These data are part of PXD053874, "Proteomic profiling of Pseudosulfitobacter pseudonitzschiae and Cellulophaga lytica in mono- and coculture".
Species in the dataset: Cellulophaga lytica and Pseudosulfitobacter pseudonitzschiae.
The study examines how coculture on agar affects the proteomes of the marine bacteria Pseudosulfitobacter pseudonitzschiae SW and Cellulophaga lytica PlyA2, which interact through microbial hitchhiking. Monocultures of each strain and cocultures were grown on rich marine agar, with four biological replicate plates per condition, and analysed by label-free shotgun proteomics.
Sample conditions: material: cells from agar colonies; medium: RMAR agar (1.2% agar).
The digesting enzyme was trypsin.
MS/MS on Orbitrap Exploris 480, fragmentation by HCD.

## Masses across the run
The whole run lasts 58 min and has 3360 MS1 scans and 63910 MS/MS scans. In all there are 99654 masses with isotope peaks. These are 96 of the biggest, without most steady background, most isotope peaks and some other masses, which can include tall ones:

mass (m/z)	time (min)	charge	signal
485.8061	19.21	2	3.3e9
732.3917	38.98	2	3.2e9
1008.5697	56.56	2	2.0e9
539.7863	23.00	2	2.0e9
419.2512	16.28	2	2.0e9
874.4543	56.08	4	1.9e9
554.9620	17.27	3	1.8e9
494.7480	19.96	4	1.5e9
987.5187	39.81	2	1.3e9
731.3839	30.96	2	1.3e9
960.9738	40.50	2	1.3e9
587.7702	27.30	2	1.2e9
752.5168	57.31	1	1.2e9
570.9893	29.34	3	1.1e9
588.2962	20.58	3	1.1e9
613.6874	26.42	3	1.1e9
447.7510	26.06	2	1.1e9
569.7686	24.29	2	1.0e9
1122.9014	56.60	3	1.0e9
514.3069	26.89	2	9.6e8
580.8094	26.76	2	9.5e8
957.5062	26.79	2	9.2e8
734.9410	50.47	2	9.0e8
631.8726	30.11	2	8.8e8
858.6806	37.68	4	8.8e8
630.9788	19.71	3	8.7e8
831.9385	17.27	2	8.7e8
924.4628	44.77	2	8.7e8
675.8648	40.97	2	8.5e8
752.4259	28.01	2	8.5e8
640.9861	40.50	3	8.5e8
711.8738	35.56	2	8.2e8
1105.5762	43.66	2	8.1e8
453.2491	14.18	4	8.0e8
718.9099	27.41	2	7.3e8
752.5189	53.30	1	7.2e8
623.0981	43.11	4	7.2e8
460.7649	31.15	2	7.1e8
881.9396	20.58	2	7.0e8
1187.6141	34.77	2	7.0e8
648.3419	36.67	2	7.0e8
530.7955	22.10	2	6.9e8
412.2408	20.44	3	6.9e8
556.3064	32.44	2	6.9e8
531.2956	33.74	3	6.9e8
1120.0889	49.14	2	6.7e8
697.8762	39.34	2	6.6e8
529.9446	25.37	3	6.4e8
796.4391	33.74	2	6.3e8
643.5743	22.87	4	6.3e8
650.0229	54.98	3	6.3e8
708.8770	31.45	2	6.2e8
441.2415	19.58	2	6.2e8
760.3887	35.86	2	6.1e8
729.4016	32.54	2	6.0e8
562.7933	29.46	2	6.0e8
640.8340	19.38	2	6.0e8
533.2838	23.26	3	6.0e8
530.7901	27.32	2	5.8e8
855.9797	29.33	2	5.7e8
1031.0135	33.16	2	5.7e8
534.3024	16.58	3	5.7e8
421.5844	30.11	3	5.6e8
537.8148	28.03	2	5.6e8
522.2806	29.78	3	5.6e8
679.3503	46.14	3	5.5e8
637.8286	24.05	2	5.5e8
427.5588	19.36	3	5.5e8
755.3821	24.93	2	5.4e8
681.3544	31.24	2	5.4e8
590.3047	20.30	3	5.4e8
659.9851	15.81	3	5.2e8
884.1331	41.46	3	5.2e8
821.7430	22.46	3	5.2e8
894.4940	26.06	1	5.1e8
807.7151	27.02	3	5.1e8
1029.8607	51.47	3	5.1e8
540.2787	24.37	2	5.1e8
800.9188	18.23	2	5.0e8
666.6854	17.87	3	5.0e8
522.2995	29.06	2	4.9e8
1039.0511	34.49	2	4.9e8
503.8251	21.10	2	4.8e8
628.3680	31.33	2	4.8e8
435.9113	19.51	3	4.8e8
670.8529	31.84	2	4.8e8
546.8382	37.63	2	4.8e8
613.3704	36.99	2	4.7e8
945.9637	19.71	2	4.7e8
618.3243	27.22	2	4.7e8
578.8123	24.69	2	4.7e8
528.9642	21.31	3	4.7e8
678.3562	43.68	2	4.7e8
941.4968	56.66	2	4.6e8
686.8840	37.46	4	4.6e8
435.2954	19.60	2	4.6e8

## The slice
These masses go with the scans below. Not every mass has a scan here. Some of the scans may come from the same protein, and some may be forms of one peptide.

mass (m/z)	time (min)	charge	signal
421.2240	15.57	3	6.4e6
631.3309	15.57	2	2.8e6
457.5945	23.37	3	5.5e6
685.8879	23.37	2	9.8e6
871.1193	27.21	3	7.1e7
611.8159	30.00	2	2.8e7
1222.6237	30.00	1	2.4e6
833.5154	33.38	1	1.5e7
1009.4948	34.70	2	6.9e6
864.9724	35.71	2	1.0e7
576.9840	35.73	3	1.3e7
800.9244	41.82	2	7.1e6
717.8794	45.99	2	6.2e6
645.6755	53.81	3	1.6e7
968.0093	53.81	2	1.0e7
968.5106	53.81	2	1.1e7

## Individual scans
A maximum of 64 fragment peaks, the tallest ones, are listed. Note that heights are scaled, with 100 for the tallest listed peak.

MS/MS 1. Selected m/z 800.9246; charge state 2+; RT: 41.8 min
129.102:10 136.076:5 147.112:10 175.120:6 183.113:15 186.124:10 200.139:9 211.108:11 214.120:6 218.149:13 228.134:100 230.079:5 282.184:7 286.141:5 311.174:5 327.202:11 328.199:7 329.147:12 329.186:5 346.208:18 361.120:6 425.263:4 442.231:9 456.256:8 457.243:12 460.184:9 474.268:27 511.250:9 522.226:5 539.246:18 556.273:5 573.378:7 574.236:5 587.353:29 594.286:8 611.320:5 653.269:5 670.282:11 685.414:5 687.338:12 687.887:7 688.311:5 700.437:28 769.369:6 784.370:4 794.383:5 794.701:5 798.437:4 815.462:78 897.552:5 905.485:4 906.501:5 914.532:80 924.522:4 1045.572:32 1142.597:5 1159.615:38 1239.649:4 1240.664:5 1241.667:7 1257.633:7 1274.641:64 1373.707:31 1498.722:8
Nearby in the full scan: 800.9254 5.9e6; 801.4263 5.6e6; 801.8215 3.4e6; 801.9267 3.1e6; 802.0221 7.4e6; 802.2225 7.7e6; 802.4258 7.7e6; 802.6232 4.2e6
Ions assigned: 129.102 [y1-H2O]; 147.112 [y1]; 186.124 [int NV-CO]; 200.139 [a2]; 211.108 [b2-NH3]; 214.120 [int NV]; 218.149 [y2]; 228.134 [b2]; 230.079 [int DN]; 327.202 [b3]; 328.199 [y3-H2O]; 329.147 [int NVD]; 329.186 [y3-NH3]; 346.208 [y3]; 361.120 [int DNM]; 442.231 [b4]; 456.256 [y4-H2O]; 457.243 [y4-NH3]; 460.184 [int VDNM]; 474.268 [y4]; 539.246 [b5-NH3]; 556.273 [b5]; 587.353 [y5]; 670.282 [b6-NH3]; 700.437 [y6]; 798.437 [y7-NH3]; 815.462 [y7]; 914.532 [y8]; 1045.572 [y9]; 1142.597 [y10-NH3]; 1159.615 [y10]; 1274.641 [y11]; 1373.707 [y12]
Peptide call: LNVDNMVDLLQQAK, probability 99%

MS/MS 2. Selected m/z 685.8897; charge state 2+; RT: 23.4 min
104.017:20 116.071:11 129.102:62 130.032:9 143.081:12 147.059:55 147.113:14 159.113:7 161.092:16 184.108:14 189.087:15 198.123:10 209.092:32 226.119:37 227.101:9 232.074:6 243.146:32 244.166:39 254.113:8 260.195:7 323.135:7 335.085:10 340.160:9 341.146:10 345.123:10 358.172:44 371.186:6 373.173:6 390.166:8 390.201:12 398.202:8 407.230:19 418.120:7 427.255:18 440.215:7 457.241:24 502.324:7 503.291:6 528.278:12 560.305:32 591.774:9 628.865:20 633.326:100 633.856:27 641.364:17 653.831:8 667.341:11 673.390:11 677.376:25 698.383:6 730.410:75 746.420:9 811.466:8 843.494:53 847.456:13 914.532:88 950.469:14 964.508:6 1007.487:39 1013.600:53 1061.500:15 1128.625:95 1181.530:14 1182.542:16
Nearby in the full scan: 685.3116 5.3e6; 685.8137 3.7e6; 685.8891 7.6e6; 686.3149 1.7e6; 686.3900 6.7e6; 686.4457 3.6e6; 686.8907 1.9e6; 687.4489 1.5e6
Ions assigned: 129.102 [y1-H2O]; 147.113 [y1]; 226.119 [b2-NH3]; 243.146 [b2]; 340.160 [b3-H2O]; 341.146 [b3-NH3]; 358.172 [b3]; 373.173 [y3-NH3]; 390.201 [y3]; 440.215 [b4-NH3]; 457.241 [b4]; 528.278 [b5]; 560.305 [y5]; 628.865 [y12^2]; 641.364 [b6]; 673.390 [y6]; 677.376 [precursor-NH3^2]; 698.383 [b7]; 730.410 [y7]; 811.466 [b8]; 843.494 [y8]; 914.532 [y9]; 1013.600 [y10]; 1128.625 [y11]
Peptide call: NKDVALGLGLNEK, probability 99%

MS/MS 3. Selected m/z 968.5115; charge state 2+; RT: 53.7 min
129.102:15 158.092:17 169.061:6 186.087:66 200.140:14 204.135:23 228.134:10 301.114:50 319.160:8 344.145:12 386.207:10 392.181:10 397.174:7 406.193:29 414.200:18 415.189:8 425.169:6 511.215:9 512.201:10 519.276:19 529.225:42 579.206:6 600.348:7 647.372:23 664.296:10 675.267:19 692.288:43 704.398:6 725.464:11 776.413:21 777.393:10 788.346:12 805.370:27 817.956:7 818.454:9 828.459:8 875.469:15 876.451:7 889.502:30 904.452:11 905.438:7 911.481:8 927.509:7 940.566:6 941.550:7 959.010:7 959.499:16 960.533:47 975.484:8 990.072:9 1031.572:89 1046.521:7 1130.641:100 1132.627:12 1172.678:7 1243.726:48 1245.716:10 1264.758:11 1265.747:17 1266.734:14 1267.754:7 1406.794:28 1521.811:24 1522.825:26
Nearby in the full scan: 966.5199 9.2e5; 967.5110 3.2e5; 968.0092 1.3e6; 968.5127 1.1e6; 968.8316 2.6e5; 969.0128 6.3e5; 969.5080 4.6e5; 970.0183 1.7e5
Ions assigned: 129.102 [y1-H2O]; 158.092 [a2]; 169.061 [b2-NH3]; 186.087 [b2]; 204.135 [y2]; 301.114 [b3]; 319.160 [y3]; 344.145 [int DLD]; 392.181 [int LDY]; 397.174 [b4-NH3]; 406.193 [y4]; 414.200 [b4]; 511.215 [b5-H2O]; 512.201 [b5-NH3]; 519.276 [y5]; 529.225 [b5]; 647.372 [y6]; 664.296 [a6]; 675.267 [b6-NH3]; 692.288 [b6]; 776.413 [y7]; 788.346 [b7-NH3]; 805.370 [b7]; 817.956 [y15^2]; 818.454 [y15^2 13C]; 875.469 [y16^2]; 876.451 [a8]; 889.502 [y8]; 904.452 [b8]; 959.010 [precursor-H2O^2]; 959.499 [precursor-NH3^2]; 960.533 [y9]; 975.484 [b9]; 1031.572 [y10]; 1046.521 [b10]; 1130.641 [y11]; 1243.726 [y12]; 1406.794 [y13]; 1521.811 [y14]; 1522.825 [y14 13C]
Peptide call: NADLDYIVAALEKISDGK with an M+1 precursor, probability 99%

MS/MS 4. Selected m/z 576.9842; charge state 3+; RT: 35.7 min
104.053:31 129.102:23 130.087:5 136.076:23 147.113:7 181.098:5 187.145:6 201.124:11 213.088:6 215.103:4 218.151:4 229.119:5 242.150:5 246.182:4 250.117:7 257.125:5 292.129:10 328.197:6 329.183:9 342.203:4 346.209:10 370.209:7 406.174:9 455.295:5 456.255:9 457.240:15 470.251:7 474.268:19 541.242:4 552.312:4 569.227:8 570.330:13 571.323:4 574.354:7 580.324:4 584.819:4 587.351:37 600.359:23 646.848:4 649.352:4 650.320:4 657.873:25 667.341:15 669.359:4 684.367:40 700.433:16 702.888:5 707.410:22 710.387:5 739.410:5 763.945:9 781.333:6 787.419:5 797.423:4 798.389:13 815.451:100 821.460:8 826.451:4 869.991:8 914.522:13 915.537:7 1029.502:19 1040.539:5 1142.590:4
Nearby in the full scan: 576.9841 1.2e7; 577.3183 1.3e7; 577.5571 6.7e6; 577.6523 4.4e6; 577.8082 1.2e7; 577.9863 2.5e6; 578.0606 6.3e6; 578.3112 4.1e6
Compared with scan 1, this peptide measures about 128.10 Da heavier. The peaks in common include that scan's y1, y2, y3, y4, y5, y6, y7 and y8. Shifted by that mass: scan 1's b3 to 455.295 (b4 here), b4 to 570.330 (b5 here), b5 to 684.367 (b6 here).
Ions assigned: 104.053 [M immonium]; 129.102 [y1-H2O]; 130.087 [y1-NH3]; 147.113 [y1]; 201.124 [y2-NH3]; 215.103 [int VD]; 218.151 [y2]; 229.119 [y4-NH3^2]; 242.150 [int LQ]; 257.125 [int QQ]; 328.197 [y3-H2O]; 329.183 [y3-NH3]; 342.203 [y6-NH3^2]; 346.209 [y3]; 370.209 [int LQQ]; 455.295 [b4]; 456.255 [y4-H2O]; 457.240 [y4-NH3]; 474.268 [y4]; 552.312 [b5-H2O]; 570.330 [b5]; 587.351 [y5]; 667.341 [b6-NH3]; 684.367 [b6]; 700.433 [y6]; 798.389 [b7-NH3]; 815.451 [y7]; 914.522 [y8]; 1029.502 [b9]; 1142.590 [b10]
Peptide call: KLNVDNMVDLLQQAK, probability 99%

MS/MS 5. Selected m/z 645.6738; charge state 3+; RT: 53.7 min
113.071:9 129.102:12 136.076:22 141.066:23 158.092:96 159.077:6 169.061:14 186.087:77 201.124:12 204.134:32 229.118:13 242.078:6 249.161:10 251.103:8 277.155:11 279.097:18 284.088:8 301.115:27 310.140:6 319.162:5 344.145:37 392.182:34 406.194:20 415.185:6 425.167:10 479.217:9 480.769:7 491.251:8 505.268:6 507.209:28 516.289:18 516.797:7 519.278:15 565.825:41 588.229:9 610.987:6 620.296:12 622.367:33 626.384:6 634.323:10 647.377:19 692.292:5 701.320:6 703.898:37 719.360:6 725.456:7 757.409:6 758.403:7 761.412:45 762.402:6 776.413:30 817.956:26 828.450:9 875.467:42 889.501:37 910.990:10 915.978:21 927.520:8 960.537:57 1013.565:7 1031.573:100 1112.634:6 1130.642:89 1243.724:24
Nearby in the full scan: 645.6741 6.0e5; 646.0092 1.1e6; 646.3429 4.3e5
Ions assigned: 129.102 [y1-H2O]; 136.076 [Y immonium]; 158.092 [a2]; 169.061 [b2-NH3]; 186.087 [b2]; 201.124 [int IS]; 204.134 [y2]; 229.118 [int DL]; 249.161 [int YI-CO]; 251.103 [int DY-CO]; 277.155 [int YI]; 279.097 [int DY]; 284.088 [b3-NH3]; 301.115 [b3]; 319.162 [y3]; 344.145 [int DLD]; 392.182 [int LDY]; 406.194 [y4]; 415.185 [int ADLD]; 480.769 [y9^2]; 491.251 [int DYIV]; 505.268 [int LDYI]; 507.209 [int DLDY]; 516.289 [y10^2]; 519.278 [y5]; 565.825 [y11^2]; 622.367 [y12^2]; 647.377 [y6]; 692.292 [b6]; 703.898 [y13^2]; 758.403 [y7-H2O]; 761.412 [y14^2]; 776.413 [y7]; 817.956 [y15^2]; 875.467 [y16^2]; 889.501 [y8]; 910.990 [y17^2]; 960.537 [y9]; 1013.565 [y10-H2O]; 1031.573 [y10]; 1112.634 [y11-H2O]; 1130.642 [y11]; 1243.724 [y12]
Peptide call: NADLDYIVAALEKISDGK, probability 99%

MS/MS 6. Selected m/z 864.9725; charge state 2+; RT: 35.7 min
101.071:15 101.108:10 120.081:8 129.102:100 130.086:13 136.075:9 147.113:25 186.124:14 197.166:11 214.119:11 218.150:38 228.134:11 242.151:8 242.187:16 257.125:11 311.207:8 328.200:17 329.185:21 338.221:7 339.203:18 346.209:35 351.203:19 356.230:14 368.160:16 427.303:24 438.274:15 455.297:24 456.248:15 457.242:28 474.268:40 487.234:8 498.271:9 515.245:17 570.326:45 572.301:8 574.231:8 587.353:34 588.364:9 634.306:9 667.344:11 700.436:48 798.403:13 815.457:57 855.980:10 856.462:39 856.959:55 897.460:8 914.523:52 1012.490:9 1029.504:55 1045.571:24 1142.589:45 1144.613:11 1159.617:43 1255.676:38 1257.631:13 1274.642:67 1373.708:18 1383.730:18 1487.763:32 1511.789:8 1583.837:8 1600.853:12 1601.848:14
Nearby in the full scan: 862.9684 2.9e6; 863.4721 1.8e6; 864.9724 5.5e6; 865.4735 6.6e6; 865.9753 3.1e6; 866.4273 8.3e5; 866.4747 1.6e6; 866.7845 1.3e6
The same neutral mass as scan 4, in a different charge state and at about the same time. The peaks in common include scan 4's y1, y2, y3, y4, y5, y6, y7 and y8.
Ions assigned: 101.071 [Q immonium]; 101.108 [a1]; 129.102 [y1-H2O]; 130.086 [y1-NH3]; 147.113 [y1]; 186.124 [int NV-CO]; 214.119 [int NV]; 218.150 [y2]; 228.134 [int LN]; 242.151 [int LQ]; 242.187 [b2]; 257.125 [int QQ]; 328.200 [y3-H2O]; 329.185 [y3-NH3]; 338.221 [b3-H2O]; 339.203 [b3-NH3]; 346.209 [y3]; 356.230 [b3]; 427.303 [a4]; 438.274 [b4-NH3]; 455.297 [b4]; 457.242 [y4-NH3]; 474.268 [y4]; 570.326 [b5]; 587.353 [y5]; 667.344 [b6-NH3]; 700.436 [y6]; 815.457 [y7]; 856.462 [precursor-NH3^2]; 856.959 [precursor-NH3^2 13C]; 897.460 [b8-NH3]; 914.523 [y8]; 1012.490 [b9-NH3]; 1029.504 [b9]; 1045.571 [y9]; 1142.589 [b10]; 1159.617 [y10]; 1255.676 [b11]; 1274.642 [y11]; 1373.708 [y12]; 1383.730 [b12]; 1487.763 [y13]; 1511.789 [b13]; 1600.853 [y14]; 1601.848 [y14 13C]
Peptide call: KLNVDNMVDLLQQAK, probability 99%

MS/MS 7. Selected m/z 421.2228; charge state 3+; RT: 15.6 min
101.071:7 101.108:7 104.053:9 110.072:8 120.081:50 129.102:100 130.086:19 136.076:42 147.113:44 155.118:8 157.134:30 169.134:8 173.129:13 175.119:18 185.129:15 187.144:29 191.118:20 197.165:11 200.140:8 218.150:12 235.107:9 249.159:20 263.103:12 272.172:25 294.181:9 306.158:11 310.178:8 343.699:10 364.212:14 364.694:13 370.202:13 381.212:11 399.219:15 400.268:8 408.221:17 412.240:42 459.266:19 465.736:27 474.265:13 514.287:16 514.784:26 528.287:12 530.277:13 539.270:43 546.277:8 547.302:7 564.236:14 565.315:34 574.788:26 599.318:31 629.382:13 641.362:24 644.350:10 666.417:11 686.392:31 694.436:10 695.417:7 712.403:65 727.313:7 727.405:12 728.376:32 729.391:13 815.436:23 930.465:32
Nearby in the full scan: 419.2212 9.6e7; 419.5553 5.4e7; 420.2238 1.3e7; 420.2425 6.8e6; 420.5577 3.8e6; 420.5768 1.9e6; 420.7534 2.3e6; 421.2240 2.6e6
Ions assigned: 101.071 [Q immonium]; 101.108 [K immonium]; 120.081 [F immonium]; 157.134 [a2]; 175.119 [y1]; 185.129 [b2]; 272.172 [y2]; 343.699 [y6^2]; 399.219 [y7-H2O^2]; 400.268 [y3]; 408.221 [y7^2]; 465.736 [y8^2]; 539.270 [y9^2]; 574.788 [y10^2]; 686.392 [y6]; 815.436 [y7]; 930.465 [y8]
Peptide call: LAFDEGTQKPR, probability 99%

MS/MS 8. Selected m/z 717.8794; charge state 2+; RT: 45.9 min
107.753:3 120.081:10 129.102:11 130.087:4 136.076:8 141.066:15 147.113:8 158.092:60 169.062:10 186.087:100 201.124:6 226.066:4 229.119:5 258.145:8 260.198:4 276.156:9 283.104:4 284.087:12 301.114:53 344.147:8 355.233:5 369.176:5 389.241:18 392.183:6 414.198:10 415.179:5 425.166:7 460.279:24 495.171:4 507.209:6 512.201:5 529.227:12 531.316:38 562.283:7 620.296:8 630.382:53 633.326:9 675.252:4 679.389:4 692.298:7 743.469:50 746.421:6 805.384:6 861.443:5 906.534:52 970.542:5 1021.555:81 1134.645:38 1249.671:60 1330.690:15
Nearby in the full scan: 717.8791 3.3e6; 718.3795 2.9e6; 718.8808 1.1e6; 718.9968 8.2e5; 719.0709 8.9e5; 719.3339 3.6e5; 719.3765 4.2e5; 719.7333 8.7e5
Compared with scan 5, the neutral mass is about 500.26 Da lighter. Shared peaks include that scan's b2, b3 and b6. Moved by the same mass: scan 5's y7 to 276.156 (y2 here), y8 to 389.241 (y3 here), y9 to 460.279 (y4 here), y10 to 531.316 (y5 here), y11 to 630.382 (y6 here).
Ions assigned: 129.102 [y1-H2O]; 130.087 [y1-NH3]; 136.076 [Y immonium]; 147.113 [y1]; 158.092 [a2]; 169.062 [b2-NH3]; 186.087 [b2]; 201.124 [int DL-CO]; 229.119 [int DL]; 258.145 [y2-H2O]; 276.156 [y2]; 283.104 [b3-H2O]; 284.087 [b3-NH3]; 301.114 [b3]; 344.147 [int DLD]; 355.233 [int IVAA]; 389.241 [y3]; 392.183 [int LDY]; 414.198 [b4]; 460.279 [y4]; 507.209 [int DLDY]; 512.201 [b5-NH3]; 529.227 [b5]; 531.316 [y5]; 630.382 [y6]; 692.298 [b6]; 743.469 [y7]; 805.384 [b7]; 906.534 [y8]; 1021.555 [y9]; 1134.645 [y10]; 1249.671 [y11]
Peptide call: NADLDYIVAALEK, probability 99%

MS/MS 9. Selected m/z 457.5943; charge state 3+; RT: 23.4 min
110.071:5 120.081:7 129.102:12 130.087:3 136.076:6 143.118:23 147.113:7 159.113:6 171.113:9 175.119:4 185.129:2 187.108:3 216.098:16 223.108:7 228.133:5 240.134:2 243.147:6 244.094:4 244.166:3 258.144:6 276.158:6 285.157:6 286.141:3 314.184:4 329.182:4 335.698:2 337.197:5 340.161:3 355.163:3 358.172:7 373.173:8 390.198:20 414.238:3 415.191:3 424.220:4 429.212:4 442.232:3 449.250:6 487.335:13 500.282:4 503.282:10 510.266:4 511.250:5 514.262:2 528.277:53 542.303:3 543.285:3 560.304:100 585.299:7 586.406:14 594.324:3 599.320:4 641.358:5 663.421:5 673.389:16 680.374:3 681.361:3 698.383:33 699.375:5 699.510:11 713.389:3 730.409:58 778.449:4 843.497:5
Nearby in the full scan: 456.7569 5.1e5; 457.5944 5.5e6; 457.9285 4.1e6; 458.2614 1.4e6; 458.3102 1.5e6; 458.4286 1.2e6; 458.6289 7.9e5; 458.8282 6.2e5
Same neutral mass as scan 2, in a different charge state and at about the same time. Recurring here: that scan's b6, b7, y1, y3, y5, y6, y7 and y8.
Ions assigned: 129.102 [y1-H2O]; 130.087 [y1-NH3]; 143.118 [int VA-CO]; 147.113 [y1]; 171.113 [int VA]; 185.129 [int AL]; 216.098 [int NE-CO]; 228.133 [int LN]; 243.147 [b2]; 244.094 [int NE]; 258.144 [y2-H2O]; 276.158 [y2]; 285.157 [int GLN]; 286.141 [int DVA]; 337.197 [y6^2]; 340.161 [b3-H2O]; 358.172 [b3]; 373.173 [y3-NH3]; 390.198 [y3]; 414.238 [int KDVA]; 500.282 [a5]; 503.282 [y4]; 510.266 [b5-H2O]; 511.250 [b5-NH3]; 528.277 [b5]; 560.304 [y5]; 641.358 [b6]; 673.389 [y6]; 680.374 [b7-H2O]; 681.361 [b7-NH3]; 698.383 [b7]; 713.389 [y7-NH3]; 730.409 [y7]; 843.497 [y8]
Peptide call: NKDVALGLGLNEK, probability 99%

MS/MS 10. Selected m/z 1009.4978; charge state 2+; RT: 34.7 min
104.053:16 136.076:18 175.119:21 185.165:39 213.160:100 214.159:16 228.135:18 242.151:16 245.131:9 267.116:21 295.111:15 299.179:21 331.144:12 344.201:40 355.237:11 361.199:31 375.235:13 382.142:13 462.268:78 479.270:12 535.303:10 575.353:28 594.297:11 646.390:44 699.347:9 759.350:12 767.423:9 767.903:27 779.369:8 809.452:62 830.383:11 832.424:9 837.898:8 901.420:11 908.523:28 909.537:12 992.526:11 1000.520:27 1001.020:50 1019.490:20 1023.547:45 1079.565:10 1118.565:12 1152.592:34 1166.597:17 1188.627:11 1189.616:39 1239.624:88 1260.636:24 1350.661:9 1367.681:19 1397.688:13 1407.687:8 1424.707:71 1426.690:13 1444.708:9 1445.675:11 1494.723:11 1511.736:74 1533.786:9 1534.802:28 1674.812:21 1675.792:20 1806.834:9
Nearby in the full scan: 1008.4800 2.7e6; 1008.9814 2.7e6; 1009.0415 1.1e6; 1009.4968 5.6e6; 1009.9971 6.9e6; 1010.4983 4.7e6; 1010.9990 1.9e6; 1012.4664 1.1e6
Ions assigned: 104.053 [M immonium]; 136.076 [Y immonium]; 175.119 [y1]; 185.165 [a2]; 213.160 [b2]; 245.131 [int LM]; 267.116 [int MY-CO]; 295.111 [int MY]; 344.201 [b3]; 375.235 [y3]; 382.142 [int MYS]; 462.268 [y4]; 575.353 [y5]; 594.297 [b5]; 646.390 [y6]; 809.452 [y7]; 837.898 [y15^2]; 908.523 [y8]; 1023.547 [y9]; 1152.592 [y10]; 1239.624 [y11]; 1350.661 [y12-NH3]; 1367.681 [y12]; 1407.687 [y13-NH3]; 1424.707 [y13]; 1511.736 [y14]; 1674.812 [y15]
Peptide call: VLMYSGQSEDVYAISSIR, probability 99%
Probable second peptide in the scan: YPDVFHAAVANSAVTDWR/2 at m/z 1009.99, with 361.199 [y2]; 759.350 [b6]; 830.383 [b7]; 901.420 [b8]; 1019.490 [y9]; 1118.565 [y10]; 1260.636 [y12]; 1397.688 [y13]

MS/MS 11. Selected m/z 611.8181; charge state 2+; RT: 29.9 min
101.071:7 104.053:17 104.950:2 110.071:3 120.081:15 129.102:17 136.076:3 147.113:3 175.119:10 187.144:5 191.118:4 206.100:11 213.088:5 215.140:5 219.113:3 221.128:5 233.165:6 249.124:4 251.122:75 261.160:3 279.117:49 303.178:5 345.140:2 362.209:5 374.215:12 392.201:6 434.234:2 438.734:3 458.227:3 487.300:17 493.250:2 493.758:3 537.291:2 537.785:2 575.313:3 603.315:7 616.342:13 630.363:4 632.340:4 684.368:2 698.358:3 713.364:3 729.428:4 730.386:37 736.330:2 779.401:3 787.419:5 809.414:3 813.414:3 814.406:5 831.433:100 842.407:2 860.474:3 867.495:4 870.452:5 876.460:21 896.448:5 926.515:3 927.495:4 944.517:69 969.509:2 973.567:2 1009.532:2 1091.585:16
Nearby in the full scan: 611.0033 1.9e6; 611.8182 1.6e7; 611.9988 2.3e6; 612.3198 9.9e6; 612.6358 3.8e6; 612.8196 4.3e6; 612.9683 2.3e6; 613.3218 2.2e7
Ions assigned: 101.071 [Q immonium]; 104.053 [M immonium]; 120.081 [F immonium]; 175.119 [y1]; 187.144 [int IT-CO]; 215.140 [int IT]; 233.165 [int FI-CO]; 251.122 [a2]; 261.160 [int FI]; 279.117 [b2]; 303.178 [y2]; 345.140 [int TNE]; 362.209 [int FIT]; 374.215 [y3]; 392.201 [b3]; 458.227 [int ITNE]; 487.300 [y4]; 493.250 [b4]; 537.291 [y9-H2O^2]; 537.785 [y9-NH3^2]; 616.342 [y5]; 713.364 [y6-NH3]; 730.386 [y6]; 736.330 [b6]; 814.406 [y7-NH3]; 831.433 [y7]; 926.515 [y8-H2O]; 927.495 [y8-NH3]; 944.517 [y8]; 1091.585 [y9]
Peptide call: MFITNELAQR, probability 99%

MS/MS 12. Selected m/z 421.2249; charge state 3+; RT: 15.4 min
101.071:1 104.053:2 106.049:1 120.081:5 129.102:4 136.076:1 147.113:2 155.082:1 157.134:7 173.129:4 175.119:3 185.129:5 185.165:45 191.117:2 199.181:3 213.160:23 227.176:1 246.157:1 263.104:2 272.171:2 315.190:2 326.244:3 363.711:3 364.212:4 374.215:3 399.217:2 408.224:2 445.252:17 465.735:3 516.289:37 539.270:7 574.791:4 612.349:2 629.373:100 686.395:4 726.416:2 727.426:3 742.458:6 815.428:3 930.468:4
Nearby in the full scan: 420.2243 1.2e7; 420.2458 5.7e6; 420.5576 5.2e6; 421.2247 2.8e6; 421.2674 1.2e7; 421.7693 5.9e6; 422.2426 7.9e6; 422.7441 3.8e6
Same precursor as scan 7 and at about the same time. Recurring here: that scan's y1, y2, y6, y7^2, y8, y8^2, y9^2 and y10^2.
Ions assigned: 101.071 [Q immonium]; 120.081 [F immonium]; 157.134 [a2]; 175.119 [y1]; 185.129 [b2]; 263.104 [int FD]; 272.171 [y2]; 315.190 [y5^2]; 399.217 [y7-H2O^2]; 408.224 [y7^2]; 465.735 [y8^2]; 539.270 [y9^2]; 574.791 [y10^2]; 612.349 [y5-NH3]; 629.373 [y5]; 686.395 [y6]; 930.468 [y8]
Peptide call: LAFDEGTQKPR, probability 99%
Probable second peptide in the scan: VILAAQAR/2 at m/z 421.27, with 213.160 [b2]; 246.157 [y2]; 326.244 [b3]; 374.215 [y3]; 445.252 [y4]; 516.289 [y5]; 742.458 [y7]

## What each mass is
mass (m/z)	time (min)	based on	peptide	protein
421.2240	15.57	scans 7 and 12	LAFDEGTQKPR	Two component transcriptional regulator, LuxR family (F0RDR5)
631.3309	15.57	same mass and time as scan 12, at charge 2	LAFDEGTQKPR	Two component transcriptional regulator, LuxR family (F0RDR5)
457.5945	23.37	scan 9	NKDVALGLGLNEK	Two component transcriptional regulator, LuxR family (F0RDR5)
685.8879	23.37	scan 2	NKDVALGLGLNEK	Two component transcriptional regulator, LuxR family (F0RDR5)
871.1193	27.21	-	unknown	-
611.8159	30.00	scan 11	MFITNELAQR	Two component transcriptional regulator, LuxR family (F0RDR5)
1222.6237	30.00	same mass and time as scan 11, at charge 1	MFITNELAQR	Two component transcriptional regulator, LuxR family (F0RDR5)
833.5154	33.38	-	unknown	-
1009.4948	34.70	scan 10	VLMYSGQSEDVYAISSIR	Two component transcriptional regulator, LuxR family (F0RDR5)
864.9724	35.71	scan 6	KLNVDNMVDLLQQAK	Two component transcriptional regulator, LuxR family (F0RDR5)
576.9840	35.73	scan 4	KLNVDNMVDLLQQAK	Two component transcriptional regulator, LuxR family (F0RDR5)
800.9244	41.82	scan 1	LNVDNMVDLLQQAK	Two component transcriptional regulator, LuxR family (F0RDR5)
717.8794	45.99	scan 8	NADLDYIVAALEK	Two component transcriptional regulator, LuxR family (F0RDR5)
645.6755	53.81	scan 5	NADLDYIVAALEKISDGK	Two component transcriptional regulator, LuxR family (F0RDR5)
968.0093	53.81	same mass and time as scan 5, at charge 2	NADLDYIVAALEKISDGK	Two component transcriptional regulator, LuxR family (F0RDR5)
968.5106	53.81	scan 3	NADLDYIVAALEKISDGK with an M+1 precursor	Two component transcriptional regulator, LuxR family (F0RDR5)

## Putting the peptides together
- Scans 1, 2, 3, 4, 5, 6, 7, 8, 9, 10, 11 and 12: 8 peptides of Two component transcriptional regulator, LuxR family (Celly_2004, F0RDR5). These scans cover residues 78-95, 105-143, 166-178 and 190-204 of its 209 residues.